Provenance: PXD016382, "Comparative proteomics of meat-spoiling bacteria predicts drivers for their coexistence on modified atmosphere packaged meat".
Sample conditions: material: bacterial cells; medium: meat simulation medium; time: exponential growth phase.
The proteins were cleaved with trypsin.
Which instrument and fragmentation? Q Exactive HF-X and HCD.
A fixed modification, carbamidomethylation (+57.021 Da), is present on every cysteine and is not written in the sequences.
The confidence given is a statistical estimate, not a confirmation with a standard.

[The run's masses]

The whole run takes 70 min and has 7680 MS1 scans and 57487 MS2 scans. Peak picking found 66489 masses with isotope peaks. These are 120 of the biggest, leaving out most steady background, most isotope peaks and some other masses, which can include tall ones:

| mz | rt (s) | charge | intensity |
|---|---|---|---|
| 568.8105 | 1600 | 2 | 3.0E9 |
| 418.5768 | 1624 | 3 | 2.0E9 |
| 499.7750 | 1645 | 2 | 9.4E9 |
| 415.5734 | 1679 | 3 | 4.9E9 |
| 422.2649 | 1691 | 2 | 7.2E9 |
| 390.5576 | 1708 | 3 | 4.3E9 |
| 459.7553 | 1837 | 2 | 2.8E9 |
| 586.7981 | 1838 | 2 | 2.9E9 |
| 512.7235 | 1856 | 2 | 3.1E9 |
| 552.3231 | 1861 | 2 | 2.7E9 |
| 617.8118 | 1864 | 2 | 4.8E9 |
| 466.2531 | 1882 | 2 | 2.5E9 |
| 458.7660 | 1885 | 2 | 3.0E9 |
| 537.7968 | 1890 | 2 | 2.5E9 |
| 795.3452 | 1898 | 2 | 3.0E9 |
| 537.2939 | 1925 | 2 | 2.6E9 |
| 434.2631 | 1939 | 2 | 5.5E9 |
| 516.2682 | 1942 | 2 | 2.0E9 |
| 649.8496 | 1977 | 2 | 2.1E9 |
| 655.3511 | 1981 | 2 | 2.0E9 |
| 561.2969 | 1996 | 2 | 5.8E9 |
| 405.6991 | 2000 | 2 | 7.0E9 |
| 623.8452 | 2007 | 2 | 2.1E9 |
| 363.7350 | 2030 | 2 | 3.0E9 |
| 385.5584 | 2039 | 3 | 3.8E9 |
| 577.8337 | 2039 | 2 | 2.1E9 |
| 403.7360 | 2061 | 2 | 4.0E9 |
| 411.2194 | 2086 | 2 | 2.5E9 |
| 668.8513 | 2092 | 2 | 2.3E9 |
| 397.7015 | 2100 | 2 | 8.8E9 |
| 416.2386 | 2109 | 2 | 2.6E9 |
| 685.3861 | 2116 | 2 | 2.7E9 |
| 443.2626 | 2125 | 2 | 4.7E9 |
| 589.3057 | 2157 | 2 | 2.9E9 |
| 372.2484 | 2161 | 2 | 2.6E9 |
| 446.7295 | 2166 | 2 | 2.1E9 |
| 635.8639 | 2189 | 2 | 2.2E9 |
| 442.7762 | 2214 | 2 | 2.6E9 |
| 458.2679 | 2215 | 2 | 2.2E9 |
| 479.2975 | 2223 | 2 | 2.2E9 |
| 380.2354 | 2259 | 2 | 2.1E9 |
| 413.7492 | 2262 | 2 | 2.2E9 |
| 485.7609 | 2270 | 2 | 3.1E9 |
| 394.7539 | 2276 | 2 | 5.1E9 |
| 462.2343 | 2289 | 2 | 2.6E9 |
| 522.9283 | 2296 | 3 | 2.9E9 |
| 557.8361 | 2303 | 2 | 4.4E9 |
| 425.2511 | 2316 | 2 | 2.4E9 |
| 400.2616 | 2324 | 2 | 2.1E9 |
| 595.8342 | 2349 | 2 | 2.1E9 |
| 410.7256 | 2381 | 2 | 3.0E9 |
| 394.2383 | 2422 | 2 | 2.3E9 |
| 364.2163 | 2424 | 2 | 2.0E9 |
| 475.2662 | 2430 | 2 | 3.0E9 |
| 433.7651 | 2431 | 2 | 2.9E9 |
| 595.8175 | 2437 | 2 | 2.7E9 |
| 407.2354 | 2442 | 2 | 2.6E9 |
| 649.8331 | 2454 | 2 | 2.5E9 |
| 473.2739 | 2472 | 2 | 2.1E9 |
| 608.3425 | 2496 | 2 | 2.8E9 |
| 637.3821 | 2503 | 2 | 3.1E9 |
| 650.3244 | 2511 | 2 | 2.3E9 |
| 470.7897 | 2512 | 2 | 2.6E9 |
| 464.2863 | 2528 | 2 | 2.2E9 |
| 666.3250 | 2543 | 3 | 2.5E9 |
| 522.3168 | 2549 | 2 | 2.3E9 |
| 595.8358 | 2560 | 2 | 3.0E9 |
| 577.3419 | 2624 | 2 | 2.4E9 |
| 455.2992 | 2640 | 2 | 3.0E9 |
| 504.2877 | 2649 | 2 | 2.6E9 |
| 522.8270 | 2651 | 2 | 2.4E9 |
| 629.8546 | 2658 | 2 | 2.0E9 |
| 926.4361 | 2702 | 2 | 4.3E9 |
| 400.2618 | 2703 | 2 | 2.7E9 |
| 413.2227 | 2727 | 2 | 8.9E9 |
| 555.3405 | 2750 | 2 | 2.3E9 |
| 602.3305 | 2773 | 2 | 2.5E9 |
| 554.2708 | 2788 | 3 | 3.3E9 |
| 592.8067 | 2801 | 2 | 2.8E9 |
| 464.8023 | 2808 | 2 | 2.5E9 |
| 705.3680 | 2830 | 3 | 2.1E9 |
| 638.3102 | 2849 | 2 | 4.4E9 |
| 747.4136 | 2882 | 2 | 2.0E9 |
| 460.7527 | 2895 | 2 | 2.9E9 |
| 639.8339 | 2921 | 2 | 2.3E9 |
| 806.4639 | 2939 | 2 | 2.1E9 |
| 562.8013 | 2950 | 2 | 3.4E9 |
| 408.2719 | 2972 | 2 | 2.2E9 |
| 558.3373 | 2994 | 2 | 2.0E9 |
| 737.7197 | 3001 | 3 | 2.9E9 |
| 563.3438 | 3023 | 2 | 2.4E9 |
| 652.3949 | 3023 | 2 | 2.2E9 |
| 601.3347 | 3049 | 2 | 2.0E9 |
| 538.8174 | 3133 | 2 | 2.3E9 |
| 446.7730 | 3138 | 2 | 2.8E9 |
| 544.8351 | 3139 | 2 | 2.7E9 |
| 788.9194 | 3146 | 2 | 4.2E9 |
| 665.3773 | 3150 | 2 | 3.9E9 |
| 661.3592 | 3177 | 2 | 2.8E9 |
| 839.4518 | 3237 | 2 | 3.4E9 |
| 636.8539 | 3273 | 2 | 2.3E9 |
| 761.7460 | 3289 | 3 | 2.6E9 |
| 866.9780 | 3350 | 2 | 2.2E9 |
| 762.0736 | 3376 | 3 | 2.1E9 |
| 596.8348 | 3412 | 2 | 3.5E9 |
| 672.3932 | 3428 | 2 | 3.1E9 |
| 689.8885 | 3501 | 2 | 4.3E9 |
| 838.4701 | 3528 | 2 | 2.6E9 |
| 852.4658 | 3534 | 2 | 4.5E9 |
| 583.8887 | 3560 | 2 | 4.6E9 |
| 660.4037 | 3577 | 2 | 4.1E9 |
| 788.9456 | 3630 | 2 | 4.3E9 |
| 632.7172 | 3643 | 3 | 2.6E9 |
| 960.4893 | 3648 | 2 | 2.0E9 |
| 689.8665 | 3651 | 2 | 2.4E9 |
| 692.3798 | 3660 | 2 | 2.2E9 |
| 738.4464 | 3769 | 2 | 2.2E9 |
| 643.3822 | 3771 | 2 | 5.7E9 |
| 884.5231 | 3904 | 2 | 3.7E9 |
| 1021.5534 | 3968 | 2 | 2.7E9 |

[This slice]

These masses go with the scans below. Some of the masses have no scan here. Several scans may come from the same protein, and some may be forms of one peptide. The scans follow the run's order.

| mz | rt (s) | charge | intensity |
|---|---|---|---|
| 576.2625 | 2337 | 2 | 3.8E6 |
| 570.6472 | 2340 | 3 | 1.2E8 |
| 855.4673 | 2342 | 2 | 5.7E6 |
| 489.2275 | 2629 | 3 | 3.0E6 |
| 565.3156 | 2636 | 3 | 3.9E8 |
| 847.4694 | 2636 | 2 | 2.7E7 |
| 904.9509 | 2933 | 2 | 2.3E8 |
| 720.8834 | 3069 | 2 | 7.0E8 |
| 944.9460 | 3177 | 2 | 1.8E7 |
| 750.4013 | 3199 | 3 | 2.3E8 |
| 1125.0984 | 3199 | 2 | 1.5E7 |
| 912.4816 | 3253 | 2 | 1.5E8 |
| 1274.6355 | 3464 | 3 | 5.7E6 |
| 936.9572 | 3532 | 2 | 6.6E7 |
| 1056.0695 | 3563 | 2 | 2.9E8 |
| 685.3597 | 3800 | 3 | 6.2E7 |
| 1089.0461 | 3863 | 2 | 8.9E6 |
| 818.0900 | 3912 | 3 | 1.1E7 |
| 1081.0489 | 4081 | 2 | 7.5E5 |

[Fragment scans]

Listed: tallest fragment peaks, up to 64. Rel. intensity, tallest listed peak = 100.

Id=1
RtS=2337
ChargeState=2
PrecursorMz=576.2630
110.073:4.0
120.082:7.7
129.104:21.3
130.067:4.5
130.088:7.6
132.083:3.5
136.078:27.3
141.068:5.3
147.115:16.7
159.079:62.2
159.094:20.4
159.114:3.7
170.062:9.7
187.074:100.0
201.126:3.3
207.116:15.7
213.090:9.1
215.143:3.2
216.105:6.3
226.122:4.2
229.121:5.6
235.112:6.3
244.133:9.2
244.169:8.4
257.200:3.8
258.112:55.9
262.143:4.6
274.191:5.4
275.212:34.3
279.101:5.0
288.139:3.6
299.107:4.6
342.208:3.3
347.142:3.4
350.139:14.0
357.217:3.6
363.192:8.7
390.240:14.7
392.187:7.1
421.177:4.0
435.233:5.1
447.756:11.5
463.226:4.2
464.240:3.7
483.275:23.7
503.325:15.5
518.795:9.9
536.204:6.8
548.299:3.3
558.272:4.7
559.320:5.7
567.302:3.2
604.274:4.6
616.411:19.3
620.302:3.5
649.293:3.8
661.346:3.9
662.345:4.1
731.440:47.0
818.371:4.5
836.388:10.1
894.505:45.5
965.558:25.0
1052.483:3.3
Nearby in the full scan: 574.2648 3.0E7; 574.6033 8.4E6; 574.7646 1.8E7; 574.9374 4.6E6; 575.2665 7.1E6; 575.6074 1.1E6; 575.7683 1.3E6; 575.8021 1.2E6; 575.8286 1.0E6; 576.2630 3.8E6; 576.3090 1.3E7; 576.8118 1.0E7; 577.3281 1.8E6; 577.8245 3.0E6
Suggested sequence: WESDENFPK (tentative, 45%)
Peak assignments:
120.082 imm(F)
130.088 y1-17
147.115 y1
159.094 imm(W)
244.169 y2
288.139 a2
818.371 y7-18
836.388 y7

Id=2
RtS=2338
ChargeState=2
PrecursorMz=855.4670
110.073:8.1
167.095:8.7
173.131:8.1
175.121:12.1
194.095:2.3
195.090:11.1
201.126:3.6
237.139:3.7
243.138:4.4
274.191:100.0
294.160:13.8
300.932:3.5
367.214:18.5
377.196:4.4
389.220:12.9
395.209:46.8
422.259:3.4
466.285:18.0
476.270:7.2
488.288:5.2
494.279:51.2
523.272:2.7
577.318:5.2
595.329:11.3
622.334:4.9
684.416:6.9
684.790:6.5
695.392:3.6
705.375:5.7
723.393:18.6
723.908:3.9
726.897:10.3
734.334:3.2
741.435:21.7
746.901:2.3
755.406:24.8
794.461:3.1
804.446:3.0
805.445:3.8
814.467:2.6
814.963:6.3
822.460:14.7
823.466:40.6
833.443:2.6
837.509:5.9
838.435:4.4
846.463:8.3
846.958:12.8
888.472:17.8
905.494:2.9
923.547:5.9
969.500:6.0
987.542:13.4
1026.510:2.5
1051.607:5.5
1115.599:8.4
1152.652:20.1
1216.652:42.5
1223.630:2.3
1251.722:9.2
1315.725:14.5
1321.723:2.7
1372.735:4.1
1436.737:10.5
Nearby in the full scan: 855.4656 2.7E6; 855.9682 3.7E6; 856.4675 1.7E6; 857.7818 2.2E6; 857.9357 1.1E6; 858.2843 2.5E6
Suggested sequence: TVGHVTQVM(ox)GPVVDVR (confident, 99%)
Peak assignments:
110.073 imm(H)
167.095 int. GH-28
173.131 a2
175.121 y1
195.090 int. GH
201.126 b2
237.139 int. HV
274.191 y2
294.160 int. VGH
367.214 a4
377.196 b4-18
389.220 y3
395.209 b4
466.285 a5
476.270 b5-18
488.288 y4
494.279 b5
577.318 b6-18
595.329 b6
684.416 y6
695.392 a7
705.375 b7-18
723.393 b7
726.897 y13^2+
741.435 y7
755.406 y14^2+
794.461 a8
804.446 b8-18
822.460 b8
823.466 prec-64^2+
846.463 prec-18^2+
846.958 prec-17^2+
888.472 y8
905.494 b9-64
923.547 y9-64
969.500 b9
987.542 y9
1026.510 b10
1051.607 y10-64
1115.599 y10
1152.652 y11-64
1216.652 y11
1251.722 y12-64
1315.725 y12
1321.723 b13
1372.735 b14-64
1436.737 b14

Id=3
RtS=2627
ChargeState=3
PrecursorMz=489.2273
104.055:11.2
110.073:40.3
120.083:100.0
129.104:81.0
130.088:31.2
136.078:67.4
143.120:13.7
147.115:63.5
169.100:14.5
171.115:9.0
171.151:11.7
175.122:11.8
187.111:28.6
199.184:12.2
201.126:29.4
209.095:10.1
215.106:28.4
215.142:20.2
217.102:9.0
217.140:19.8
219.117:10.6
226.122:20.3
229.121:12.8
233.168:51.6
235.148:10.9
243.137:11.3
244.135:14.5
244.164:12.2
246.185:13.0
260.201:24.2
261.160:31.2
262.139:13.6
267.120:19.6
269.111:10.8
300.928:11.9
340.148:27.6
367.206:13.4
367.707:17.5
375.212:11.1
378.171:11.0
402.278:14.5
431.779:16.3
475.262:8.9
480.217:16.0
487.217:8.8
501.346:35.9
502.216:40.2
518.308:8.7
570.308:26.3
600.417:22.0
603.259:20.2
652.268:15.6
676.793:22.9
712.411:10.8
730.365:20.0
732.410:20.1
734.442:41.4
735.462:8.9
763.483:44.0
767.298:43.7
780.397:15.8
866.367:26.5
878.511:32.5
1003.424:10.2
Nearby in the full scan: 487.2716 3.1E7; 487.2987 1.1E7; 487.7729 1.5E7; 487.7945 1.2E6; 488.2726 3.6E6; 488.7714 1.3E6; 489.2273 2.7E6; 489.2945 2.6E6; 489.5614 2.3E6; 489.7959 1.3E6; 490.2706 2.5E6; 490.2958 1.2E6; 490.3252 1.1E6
Suggested sequence: LFAMHVN(deam)GDSMDK (confident, 99%)
Peak assignments:
104.055 imm(M)
110.073 imm(H)
120.083 imm(F)
129.104 y1-18
130.088 y1-17
147.115 y1
233.168 a2
244.135 y2-18
261.160 b2
262.139 y2
340.148 int. AMH
480.217 y4
487.217 int. FAMH
502.216 y9^2+
603.259 y11^2+
652.268 y6
676.793 y12^2+
767.298 y7
866.367 y8
1003.424 y9

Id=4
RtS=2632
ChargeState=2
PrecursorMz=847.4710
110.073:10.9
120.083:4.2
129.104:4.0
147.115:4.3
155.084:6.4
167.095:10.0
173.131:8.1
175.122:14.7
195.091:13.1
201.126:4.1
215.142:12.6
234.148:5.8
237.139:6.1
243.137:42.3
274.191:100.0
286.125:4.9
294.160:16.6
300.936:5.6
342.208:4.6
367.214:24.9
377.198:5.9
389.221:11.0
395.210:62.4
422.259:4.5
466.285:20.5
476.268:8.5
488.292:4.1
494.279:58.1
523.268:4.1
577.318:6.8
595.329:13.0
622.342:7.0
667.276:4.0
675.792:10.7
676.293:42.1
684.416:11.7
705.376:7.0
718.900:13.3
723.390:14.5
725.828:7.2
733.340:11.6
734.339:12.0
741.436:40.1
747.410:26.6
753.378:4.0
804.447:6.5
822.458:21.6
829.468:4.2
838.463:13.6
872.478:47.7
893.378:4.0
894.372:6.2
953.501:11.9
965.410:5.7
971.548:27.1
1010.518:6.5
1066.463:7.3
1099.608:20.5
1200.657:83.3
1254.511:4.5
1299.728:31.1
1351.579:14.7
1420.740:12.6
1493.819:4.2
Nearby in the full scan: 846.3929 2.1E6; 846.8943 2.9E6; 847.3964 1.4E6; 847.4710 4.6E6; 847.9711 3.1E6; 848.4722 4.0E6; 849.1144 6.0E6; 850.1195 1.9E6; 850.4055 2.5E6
Relative to scan 2, the neutral mass is about 15.99 Da lighter. Shared peaks include scan 2's b7, b8, y1, y2, y3, y4, y6 and y7. Shifted by that mass: scan 2's b9 to 953.501, b10 to 1010.518, b14 to 1420.740, y8 to 872.478, y9 to 971.548.
Suggested sequence: TVGHVTQVMGPVVDVR (confident, 99%)
Peak assignments:
110.073 imm(H)
155.084 int. GP
167.095 int. GH-28
173.131 a2
175.122 y1
195.091 int. GH
201.126 b2
237.139 int. HV
274.191 y2
286.125 int. MGP
294.160 int. VGH
367.214 a4
377.198 b4-18
389.221 y3
395.210 b4
466.285 a5
476.268 b5-18
488.292 y4
494.279 b5
577.318 b6-18
595.329 b6
684.416 y6
705.376 b7-18
718.900 y13^2+
723.390 b7
741.436 y7
747.410 y14^2+
804.447 b8-18
822.458 b8
838.463 prec-18^2+
872.478 y8
953.501 b9
971.548 y9
1010.518 b10
1099.608 y10
1200.657 y11
1299.728 y12
1420.740 b14
1493.819 y14

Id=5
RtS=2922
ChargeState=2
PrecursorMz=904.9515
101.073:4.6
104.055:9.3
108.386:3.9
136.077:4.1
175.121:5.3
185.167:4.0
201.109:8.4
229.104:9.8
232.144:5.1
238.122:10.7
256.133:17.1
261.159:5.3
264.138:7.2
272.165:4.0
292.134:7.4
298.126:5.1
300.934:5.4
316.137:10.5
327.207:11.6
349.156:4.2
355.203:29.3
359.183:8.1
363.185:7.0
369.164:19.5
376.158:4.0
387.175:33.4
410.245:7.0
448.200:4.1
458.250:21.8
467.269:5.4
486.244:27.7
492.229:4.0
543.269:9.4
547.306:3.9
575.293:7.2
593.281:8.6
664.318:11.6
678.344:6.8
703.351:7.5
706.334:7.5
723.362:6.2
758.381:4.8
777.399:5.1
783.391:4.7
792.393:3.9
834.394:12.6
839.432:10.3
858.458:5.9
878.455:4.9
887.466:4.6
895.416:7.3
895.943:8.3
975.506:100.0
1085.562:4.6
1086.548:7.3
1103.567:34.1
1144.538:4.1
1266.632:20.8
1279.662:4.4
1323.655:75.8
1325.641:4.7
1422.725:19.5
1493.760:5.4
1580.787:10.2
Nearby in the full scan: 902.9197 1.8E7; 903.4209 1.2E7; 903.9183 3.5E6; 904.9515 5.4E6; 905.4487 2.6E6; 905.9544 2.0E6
Suggested sequence: MPSAVGYQPTLATEMGR (confident, 99%)
Peak assignments:
101.073 imm(Q)
104.055 imm(M)
136.077 imm(Y)
175.121 y1
201.109 a2
229.104 b2
232.144 y2
238.122 int. PSA-18
256.133 int. PSA
264.138 int. YQ-28
292.134 int. YQ
298.126 b3-18
316.137 b3
349.156 int. GYQ
355.203 int. PSAV
363.185 y3
369.164 b4-18
387.175 b4
458.250 a5
486.244 b5
492.229 y4
543.269 b6
575.293 int. PSAVGY
593.281 y5
664.318 y6
703.351 y13-17^2+
706.334 b7
777.399 y7
834.394 b8
839.432 y16^2+
878.455 y8
895.943 prec-18^2+
975.506 y9
1085.562 y10-18
1086.548 y10-17
1103.567 y10
1266.632 y11
1323.655 y12
1422.725 y13
1493.760 y14
1580.787 y15

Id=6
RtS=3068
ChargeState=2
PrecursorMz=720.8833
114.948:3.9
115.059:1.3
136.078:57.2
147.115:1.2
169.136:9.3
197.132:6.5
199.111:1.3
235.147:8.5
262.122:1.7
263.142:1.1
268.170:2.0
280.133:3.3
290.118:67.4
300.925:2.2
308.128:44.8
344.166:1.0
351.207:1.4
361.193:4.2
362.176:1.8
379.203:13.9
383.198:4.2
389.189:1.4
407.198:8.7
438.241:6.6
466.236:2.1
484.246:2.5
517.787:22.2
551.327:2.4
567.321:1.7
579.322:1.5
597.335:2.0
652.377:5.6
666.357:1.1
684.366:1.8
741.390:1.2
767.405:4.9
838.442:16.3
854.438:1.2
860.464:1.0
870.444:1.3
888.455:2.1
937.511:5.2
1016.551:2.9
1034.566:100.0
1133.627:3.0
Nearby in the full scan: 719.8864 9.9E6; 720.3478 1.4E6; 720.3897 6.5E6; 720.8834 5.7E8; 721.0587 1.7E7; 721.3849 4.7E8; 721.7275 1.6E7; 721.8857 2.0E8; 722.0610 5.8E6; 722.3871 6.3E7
Suggested sequence: GSYVPVADTISGFK (confident, 99%)
Peak assignments:
136.078 imm(Y)
147.115 y1
169.136 int. VP-28
197.132 int. VP
235.147 int. YV-28
263.142 int. YV
268.170 int. PVA
280.133 a3
290.118 b3-18
308.128 b3
351.207 y3
379.203 a4
383.198 int. PVAD
389.189 b4-18
407.198 b4
438.241 y4
484.246 int. PVADT
517.787 y10^2+
551.327 y5
567.321 y11^2+
597.335 int. PVADTI
652.377 y6
767.405 y7
838.442 y8
937.511 y9
1016.551 y10-18
1034.566 y10
1133.627 y11

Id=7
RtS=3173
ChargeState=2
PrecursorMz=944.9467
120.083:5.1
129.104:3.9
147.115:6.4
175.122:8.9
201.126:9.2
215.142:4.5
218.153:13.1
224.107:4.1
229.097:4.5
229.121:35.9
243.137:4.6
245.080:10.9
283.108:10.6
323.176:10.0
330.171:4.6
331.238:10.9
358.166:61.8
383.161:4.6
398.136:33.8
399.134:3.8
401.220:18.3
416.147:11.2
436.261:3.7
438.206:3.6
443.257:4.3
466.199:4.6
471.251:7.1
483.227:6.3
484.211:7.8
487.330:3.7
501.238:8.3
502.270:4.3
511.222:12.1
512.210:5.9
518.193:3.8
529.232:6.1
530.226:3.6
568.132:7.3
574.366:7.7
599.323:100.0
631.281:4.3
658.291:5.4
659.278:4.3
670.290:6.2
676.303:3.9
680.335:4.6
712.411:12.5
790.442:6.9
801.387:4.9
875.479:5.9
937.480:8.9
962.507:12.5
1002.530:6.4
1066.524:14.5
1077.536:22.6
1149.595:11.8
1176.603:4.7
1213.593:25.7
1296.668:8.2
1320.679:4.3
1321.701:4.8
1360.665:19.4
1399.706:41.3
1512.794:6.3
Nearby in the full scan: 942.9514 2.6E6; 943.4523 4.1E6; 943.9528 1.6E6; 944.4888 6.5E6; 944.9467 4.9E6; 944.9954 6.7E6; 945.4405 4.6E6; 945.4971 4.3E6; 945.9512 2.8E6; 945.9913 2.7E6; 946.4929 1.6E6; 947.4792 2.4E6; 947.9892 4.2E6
Suggested sequence: EGNDLFFEM(ox)TDSGVIAK (confident, 99%)
Peak assignments:
120.083 imm(F)
129.104 y1-18
147.115 y1
201.126 y2-17
218.153 y2
283.108 b3-18
331.238 y3
398.136 b4-18
416.147 b4
487.330 y5
501.238 a5
511.222 b5-18
512.210 b5-17
529.232 b5
574.366 y6
658.291 b6-18
659.278 b6-17
676.303 b6
790.442 y8
937.480 y9
1002.530 y10-64
1066.524 y10
1149.595 y11-64
1213.593 y11
1296.668 y12-64
1360.665 y12

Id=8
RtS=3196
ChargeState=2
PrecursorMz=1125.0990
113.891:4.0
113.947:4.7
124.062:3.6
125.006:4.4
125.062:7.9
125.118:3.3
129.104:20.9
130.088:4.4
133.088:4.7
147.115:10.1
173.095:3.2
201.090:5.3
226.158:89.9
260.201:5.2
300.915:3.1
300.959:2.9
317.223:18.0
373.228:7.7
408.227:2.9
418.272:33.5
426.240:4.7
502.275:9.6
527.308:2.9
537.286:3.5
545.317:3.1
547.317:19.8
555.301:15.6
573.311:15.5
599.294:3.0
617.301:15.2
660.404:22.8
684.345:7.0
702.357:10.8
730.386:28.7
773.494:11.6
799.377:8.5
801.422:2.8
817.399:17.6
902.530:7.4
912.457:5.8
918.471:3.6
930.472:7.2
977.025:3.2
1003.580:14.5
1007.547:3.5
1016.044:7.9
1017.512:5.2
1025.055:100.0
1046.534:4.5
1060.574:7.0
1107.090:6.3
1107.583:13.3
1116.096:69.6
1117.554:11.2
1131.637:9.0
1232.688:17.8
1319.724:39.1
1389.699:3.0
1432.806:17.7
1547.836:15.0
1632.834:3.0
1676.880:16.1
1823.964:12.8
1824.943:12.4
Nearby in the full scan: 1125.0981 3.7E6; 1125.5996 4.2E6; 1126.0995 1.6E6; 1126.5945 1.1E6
Suggested sequence: EAPKFEDLSTQTEILETGIK (confident, 99%)
Peak assignments:
129.104 y1-18
130.088 y1-17
147.115 y1
173.095 a2
201.090 b2
226.158 int. PK
260.201 y2
317.223 y3
373.228 int. PKF
408.227 b4-18
418.272 y4
426.240 b4
502.275 int. PKFE
545.317 a5
547.317 y5
555.301 b5-18
573.311 b5
617.301 int. PKFED
660.404 y6
684.345 b6-18
702.357 b6
730.386 int. PKFEDL
773.494 y7
799.377 b7-18
902.530 y8
912.457 b8-18
930.472 b8
1003.580 y9
1016.044 y18-18^2+
1025.055 y18^2+
1060.574 y19^2+
1116.096 prec-18^2+
1131.637 y10
1232.688 y11
1319.724 y12
1432.806 y13
1547.836 y14
1676.880 y15
1823.964 y16

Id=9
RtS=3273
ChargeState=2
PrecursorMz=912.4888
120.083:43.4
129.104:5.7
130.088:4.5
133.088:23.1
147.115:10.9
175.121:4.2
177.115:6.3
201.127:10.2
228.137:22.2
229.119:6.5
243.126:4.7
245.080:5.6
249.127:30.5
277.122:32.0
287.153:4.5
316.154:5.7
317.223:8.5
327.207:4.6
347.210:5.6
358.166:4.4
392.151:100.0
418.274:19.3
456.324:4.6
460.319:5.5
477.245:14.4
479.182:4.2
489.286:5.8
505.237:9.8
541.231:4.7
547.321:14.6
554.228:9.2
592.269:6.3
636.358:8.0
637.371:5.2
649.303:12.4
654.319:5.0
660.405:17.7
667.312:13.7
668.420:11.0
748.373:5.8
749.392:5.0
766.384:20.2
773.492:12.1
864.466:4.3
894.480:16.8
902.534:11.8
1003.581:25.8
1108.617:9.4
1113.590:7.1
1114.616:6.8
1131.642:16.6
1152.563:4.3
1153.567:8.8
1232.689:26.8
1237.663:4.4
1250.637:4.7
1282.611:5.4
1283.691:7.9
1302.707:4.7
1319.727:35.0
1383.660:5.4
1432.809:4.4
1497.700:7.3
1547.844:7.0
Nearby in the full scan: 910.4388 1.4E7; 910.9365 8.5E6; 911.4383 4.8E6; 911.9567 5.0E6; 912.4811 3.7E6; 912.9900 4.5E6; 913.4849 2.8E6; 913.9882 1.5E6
Compared with scan 8, the neutral mass is about 425.22 Da lighter. Shared peaks include that scan's y7, y8, y9, y10, y11, y12, y13 and y14.
Suggested sequence: FEDLSTQTEILETGIK (fairly confident, 90%)
Peak assignments:
120.083 imm(F)
129.104 y1-18
130.088 y1-17
147.115 y1
201.127 int. LS
229.119 int. DL
245.080 int. ED
249.127 a2
277.122 b2
316.154 int. DLS
317.223 y3
358.166 int. EDL
392.151 b3
418.274 y4
505.237 b4
547.321 y5
592.269 b5
660.405 y6
773.492 y7
902.534 y8
1003.581 y9
1114.616 y10-17
1131.642 y10
1232.689 y11
1302.707 y12-17
1319.727 y12
1432.809 y13
1547.844 y14
Probable co-eluting peptide: INVNTECQEVFAAATR (2+, m/z 911.95): y1 175.121, b2 228.137, b3 327.207, y3 347.210, y5 489.286, y6 636.358, y8 864.466, y10 1152.563

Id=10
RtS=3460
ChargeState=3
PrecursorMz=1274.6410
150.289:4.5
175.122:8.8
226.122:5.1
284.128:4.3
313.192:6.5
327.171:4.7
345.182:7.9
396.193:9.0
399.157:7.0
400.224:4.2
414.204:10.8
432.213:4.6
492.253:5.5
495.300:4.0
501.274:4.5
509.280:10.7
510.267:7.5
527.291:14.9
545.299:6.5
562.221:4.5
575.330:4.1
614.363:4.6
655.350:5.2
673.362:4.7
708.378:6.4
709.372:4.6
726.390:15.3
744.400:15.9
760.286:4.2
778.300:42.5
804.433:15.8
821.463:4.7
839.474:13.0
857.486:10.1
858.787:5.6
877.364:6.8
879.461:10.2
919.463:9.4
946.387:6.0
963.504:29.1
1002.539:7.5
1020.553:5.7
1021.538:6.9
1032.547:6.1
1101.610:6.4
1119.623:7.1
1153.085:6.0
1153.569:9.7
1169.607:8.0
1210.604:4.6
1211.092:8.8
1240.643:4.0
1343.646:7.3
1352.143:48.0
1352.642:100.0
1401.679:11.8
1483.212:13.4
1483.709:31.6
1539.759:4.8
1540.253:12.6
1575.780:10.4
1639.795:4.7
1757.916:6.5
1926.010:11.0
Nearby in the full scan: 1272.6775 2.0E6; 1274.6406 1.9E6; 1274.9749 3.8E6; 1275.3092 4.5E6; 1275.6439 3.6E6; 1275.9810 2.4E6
Suggested sequence: GSVTSIQAIYVPADDYTDPAPATTFAHLDATTNLER (fairly confident, 90%)
Peak assignments:
175.122 y1
226.122 b3-18
284.128 int. PAD
313.192 int. IQA
327.171 b4-18
345.182 b4
399.157 int. PADD
400.224 y3-17
414.204 b5-18
432.213 b5
527.291 b6-18
545.299 b6
562.221 int. PADDY
655.350 b7-18
673.362 b7
726.390 b8-18
744.400 b8
804.433 y7
839.474 b9-18
857.486 b9
879.461 y16^2+
919.463 y8
963.504 y18^2+
1002.539 b10-18
1020.553 b10
1032.547 y9
1101.610 b11-18
1119.623 b11
1153.085 y21^2+
1169.607 y10
1210.604 y22^2+
1240.643 y11
1343.646 y25-17^2+
1352.143 y25^2+
1352.642 y25^2+ isotope
1401.679 y26^2+
1483.212 y27^2+
1483.709 y27^2+ isotope
1539.759 y28^2+
1540.253 y28^2+ isotope
1757.916 y16
1926.010 y18

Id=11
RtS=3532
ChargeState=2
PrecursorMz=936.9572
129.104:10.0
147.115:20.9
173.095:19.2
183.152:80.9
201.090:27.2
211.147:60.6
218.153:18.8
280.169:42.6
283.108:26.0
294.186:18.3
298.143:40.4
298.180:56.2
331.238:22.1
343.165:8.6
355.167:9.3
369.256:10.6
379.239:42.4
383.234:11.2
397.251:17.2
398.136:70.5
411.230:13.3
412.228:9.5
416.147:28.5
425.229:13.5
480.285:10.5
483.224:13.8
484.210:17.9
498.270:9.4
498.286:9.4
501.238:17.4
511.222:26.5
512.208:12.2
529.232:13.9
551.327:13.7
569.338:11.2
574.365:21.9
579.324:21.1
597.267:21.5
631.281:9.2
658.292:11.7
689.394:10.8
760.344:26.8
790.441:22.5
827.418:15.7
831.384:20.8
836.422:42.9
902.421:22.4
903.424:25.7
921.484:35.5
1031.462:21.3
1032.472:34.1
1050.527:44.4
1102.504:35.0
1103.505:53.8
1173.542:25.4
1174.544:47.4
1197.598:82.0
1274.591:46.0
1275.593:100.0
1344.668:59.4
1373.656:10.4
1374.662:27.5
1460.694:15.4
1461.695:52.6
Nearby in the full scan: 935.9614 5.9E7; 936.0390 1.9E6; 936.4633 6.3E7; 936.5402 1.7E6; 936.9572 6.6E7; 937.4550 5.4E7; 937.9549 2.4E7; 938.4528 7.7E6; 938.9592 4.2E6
Compared with scan 7, the neutral mass is about 15.98 Da lighter. The peaks in common include scan 7's b4, b5, y1, y2, y3, y6 and y8. Shifted by that mass: scan 7's y9 to 921.484, y10 to 1050.527, y11 to 1197.598, y12 to 1344.668.
Suggested sequence: EGNDLFFEMTDSGVIAK (fairly confident, 90%)
Peak assignments:
129.104 y1-18
147.115 y1
218.153 y2
283.108 b3-18
331.238 y3
343.165 int. NDL
398.136 b4-18
416.147 b4
501.238 a5
511.222 b5-18
512.208 b5-17
529.232 b5
574.365 y6
658.292 b6-18
689.394 y7
790.441 y8
921.484 y9
1050.527 y10
1197.598 y11
1344.668 y12
Probable co-eluting peptide: AEPLSVTAAEAAYGDMFK (2+, m/z 935.96): b2 201.090, y2 294.186, b3 298.143, b4 411.230, y3 425.229, y6 760.344, y7 831.384, y8 902.421, y9 1031.462, y10 1102.504, y11 1173.542, y12 1274.591, y13 1373.656, y14 1460.694

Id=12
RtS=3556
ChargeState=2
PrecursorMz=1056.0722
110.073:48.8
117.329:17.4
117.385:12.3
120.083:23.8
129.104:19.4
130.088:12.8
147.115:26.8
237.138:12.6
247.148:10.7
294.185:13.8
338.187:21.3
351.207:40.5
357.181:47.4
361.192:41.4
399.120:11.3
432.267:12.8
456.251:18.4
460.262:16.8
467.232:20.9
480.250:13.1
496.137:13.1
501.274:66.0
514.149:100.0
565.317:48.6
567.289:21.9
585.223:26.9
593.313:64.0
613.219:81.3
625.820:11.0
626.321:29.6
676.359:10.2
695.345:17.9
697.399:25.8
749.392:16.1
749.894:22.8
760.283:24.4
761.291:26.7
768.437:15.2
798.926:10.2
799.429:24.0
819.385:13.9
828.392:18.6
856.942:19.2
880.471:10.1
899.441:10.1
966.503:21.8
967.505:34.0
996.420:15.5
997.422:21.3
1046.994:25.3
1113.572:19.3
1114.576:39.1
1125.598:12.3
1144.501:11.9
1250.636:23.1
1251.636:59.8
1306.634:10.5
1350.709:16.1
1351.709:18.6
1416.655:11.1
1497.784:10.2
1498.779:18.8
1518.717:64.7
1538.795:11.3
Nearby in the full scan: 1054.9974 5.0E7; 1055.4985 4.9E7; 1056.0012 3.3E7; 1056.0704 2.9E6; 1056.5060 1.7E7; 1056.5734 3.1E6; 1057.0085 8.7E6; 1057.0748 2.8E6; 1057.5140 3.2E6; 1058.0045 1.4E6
Suggested sequence: VFNVLGENIDLEAPVPADAK (fairly confident, 90%)
Peak assignments:
120.083 imm(F)
129.104 y1-18
130.088 y1-17
147.115 y1
247.148 b2
361.192 b3
432.267 a4
460.262 b4
501.274 y5
697.399 y7
768.437 y8
1125.598 y11
1538.795 y15

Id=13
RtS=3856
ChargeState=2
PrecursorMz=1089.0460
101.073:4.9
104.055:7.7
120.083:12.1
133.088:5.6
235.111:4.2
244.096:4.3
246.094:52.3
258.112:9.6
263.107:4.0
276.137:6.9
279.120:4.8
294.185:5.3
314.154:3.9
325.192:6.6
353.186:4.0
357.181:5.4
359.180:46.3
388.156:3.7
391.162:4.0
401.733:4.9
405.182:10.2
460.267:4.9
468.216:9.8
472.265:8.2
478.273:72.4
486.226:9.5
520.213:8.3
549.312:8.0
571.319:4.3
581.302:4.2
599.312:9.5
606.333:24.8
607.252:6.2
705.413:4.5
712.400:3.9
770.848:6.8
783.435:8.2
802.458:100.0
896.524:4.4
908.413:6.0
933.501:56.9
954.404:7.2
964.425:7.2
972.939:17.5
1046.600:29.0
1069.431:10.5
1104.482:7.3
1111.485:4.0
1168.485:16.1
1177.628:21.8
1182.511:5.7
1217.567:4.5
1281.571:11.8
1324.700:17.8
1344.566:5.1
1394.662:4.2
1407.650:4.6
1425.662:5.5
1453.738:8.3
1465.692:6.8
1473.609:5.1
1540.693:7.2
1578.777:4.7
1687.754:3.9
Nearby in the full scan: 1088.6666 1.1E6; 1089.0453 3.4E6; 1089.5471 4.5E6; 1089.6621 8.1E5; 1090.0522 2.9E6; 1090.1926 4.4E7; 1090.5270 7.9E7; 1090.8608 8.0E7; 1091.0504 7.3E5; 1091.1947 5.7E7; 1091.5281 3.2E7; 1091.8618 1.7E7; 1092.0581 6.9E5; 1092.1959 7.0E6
Suggested sequence: ELQDIIAILGM(ox)DEISDEEK (fairly confident, 90%)
Peak assignments:
101.073 imm(Q)
104.055 imm(M)
353.186 b3-18
468.216 b4-18
486.226 b4
571.319 a5
581.302 b5-18
599.312 b5
712.400 b6
783.435 b7
896.524 b8
964.425 y8
1104.482 y10-64
1168.485 y10
1217.567 y11-64
1281.571 y11
1394.662 y12
1465.692 y13
1578.777 y14

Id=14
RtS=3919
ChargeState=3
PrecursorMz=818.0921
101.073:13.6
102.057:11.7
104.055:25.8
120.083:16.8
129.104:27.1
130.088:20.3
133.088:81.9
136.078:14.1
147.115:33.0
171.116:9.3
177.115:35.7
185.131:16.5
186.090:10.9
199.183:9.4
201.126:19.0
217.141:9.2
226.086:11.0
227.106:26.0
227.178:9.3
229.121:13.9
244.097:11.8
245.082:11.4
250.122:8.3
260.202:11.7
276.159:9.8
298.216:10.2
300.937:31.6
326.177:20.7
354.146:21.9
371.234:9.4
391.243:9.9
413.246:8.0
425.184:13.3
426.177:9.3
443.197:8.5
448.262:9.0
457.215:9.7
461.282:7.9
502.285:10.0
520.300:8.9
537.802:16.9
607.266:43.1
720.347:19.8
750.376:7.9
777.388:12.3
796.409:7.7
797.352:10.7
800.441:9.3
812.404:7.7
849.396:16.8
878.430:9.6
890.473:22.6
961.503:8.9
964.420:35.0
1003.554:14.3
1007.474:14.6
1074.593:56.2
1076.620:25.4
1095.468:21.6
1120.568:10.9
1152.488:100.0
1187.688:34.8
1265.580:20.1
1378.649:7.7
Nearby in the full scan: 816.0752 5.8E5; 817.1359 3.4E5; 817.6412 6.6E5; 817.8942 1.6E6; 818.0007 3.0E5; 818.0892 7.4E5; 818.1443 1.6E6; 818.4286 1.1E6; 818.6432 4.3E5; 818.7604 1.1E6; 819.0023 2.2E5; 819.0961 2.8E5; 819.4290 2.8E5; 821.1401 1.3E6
Suggested sequence: YKELQDIIAILGMDEISDEEK (confident, 99%)
Peak assignments:
101.073 imm(Q)
102.057 imm(E)
104.055 imm(M)
129.104 y1-18
130.088 y1-17
136.078 imm(Y)
147.115 y1
171.116 int. LG
185.131 int. IA
199.183 int. II-28
201.126 int. IS
227.178 int. II
229.121 int. DI
244.097 int. QD
245.082 int. DE
276.159 y2
298.216 int. IIA
371.234 int. KEL
413.246 int. DIIA
502.285 b8^2+
537.802 b9^2+
607.266 y5
720.347 y6
777.388 b6
812.404 prec-17^3+
849.396 y7
890.473 b7
964.420 y8
1003.554 b8
1074.593 b9
1095.468 y9
1152.488 y10
1187.688 b10
1265.580 y11
1378.649 y12

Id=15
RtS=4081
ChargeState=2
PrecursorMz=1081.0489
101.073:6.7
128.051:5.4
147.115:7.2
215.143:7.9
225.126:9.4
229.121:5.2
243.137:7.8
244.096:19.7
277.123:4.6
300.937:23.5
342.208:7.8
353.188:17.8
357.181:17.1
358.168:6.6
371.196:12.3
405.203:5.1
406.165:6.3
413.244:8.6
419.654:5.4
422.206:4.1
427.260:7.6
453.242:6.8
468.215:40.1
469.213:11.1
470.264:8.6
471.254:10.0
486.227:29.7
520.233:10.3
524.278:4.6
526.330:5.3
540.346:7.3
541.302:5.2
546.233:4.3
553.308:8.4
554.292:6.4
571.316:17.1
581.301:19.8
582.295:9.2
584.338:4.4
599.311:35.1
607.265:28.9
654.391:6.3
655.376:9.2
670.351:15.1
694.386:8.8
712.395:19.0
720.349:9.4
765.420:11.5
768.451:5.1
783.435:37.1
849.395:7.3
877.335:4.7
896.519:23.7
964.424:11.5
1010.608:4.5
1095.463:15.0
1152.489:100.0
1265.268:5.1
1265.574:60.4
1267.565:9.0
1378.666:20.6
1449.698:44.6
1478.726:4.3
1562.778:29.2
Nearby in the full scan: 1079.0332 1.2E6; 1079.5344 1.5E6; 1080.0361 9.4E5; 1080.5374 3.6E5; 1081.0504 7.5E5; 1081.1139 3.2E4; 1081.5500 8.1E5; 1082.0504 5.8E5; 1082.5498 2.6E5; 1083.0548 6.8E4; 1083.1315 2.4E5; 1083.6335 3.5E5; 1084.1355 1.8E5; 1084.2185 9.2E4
Compared with scan 13, the neutral mass is about 15.99 Da lighter. The peaks in common include scan 13's b4, b5, b6, b7, b8 and y8. Shifted by that mass: that scan's y10 to 1152.489, y11 to 1265.574, y12 to 1378.666, y13 to 1449.698, y14 to 1562.778.
Suggested sequence: ELQDIIAILGMDEISDEEK (confident, 99%)
Peak assignments:
101.073 imm(Q)
147.115 y1
215.143 a2
225.126 b2-18
229.121 int. DI
243.137 b2
244.096 int. QD
342.208 int. DII
353.188 b3-18
357.181 int. LQD
358.168 int. DEI
371.196 b3
405.203 y3
413.244 int. DIIA
468.215 b4-18
470.264 int. LQDI
486.227 b4
520.233 y4
571.316 a5
581.301 b5-18
599.311 b5
607.265 y5
694.386 b6-18
712.395 b6
720.349 y6
765.420 b7-18
783.435 b7
849.395 y7
896.519 b8
964.424 y8
1095.463 y9
1152.489 y10
1265.574 y11
1378.666 y12
1449.698 y13
1562.778 y14

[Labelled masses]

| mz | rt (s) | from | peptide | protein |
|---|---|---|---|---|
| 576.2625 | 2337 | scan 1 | WESDENFPK (only a guess) | Predicted transcriptional regulator (A0A1D2KE12), if the peptide is right |
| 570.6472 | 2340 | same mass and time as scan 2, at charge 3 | TVGHVTQVM(ox)GPVVDVR | atpD |
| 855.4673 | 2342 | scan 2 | TVGHVTQVM(ox)GPVVDVR | atpD |
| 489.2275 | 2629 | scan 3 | LFAMHVN(deam)GDSMDK | Predicted transcriptional regulator (A0A1D2KE12) |
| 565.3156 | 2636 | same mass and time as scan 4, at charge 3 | TVGHVTQVMGPVVDVR | atpD |
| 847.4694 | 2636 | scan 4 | TVGHVTQVMGPVVDVR | atpD |
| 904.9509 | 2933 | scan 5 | MPSAVGYQPTLATEMGR | atpD |
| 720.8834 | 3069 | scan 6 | GSYVPVADTISGFK | atpD |
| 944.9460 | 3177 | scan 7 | EGNDLFFEM(ox)TDSGVIAK | atpD |
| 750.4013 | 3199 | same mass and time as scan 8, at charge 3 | EAPKFEDLSTQTEILETGIK | atpD |
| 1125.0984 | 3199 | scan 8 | EAPKFEDLSTQTEILETGIK | atpD |
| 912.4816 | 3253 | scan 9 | FEDLSTQTEILETGIK | atpD |
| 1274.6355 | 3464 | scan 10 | GSVTSIQAIYVPADDYTDPAPATTFAHLDATTNLER | atpD |
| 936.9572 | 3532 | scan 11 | EGNDLFFEMTDSGVIAK | atpD |
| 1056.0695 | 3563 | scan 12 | VFNVLGENIDLEAPVPADAK | atpD |
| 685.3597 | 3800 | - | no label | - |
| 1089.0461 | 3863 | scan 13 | ELQDIIAILGM(ox)DEISDEEK | atpD |
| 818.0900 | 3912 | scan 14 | YKELQDIIAILGMDEISDEEK | atpD |
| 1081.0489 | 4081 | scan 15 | ELQDIIAILGMDEISDEEK | atpD |

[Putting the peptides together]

- Scans 2, 4, 5, 6, 7, 8, 9, 10, 11, 12, 13, 14 and 15: 10 peptides of ATP synthase subunit beta (atpD, A0A2X0QPK8). These scans cover residues 12-27, 98-117, 124-143, 197-213, 274-290, 301-336, 380-400 and 428-441 of its 476 residues.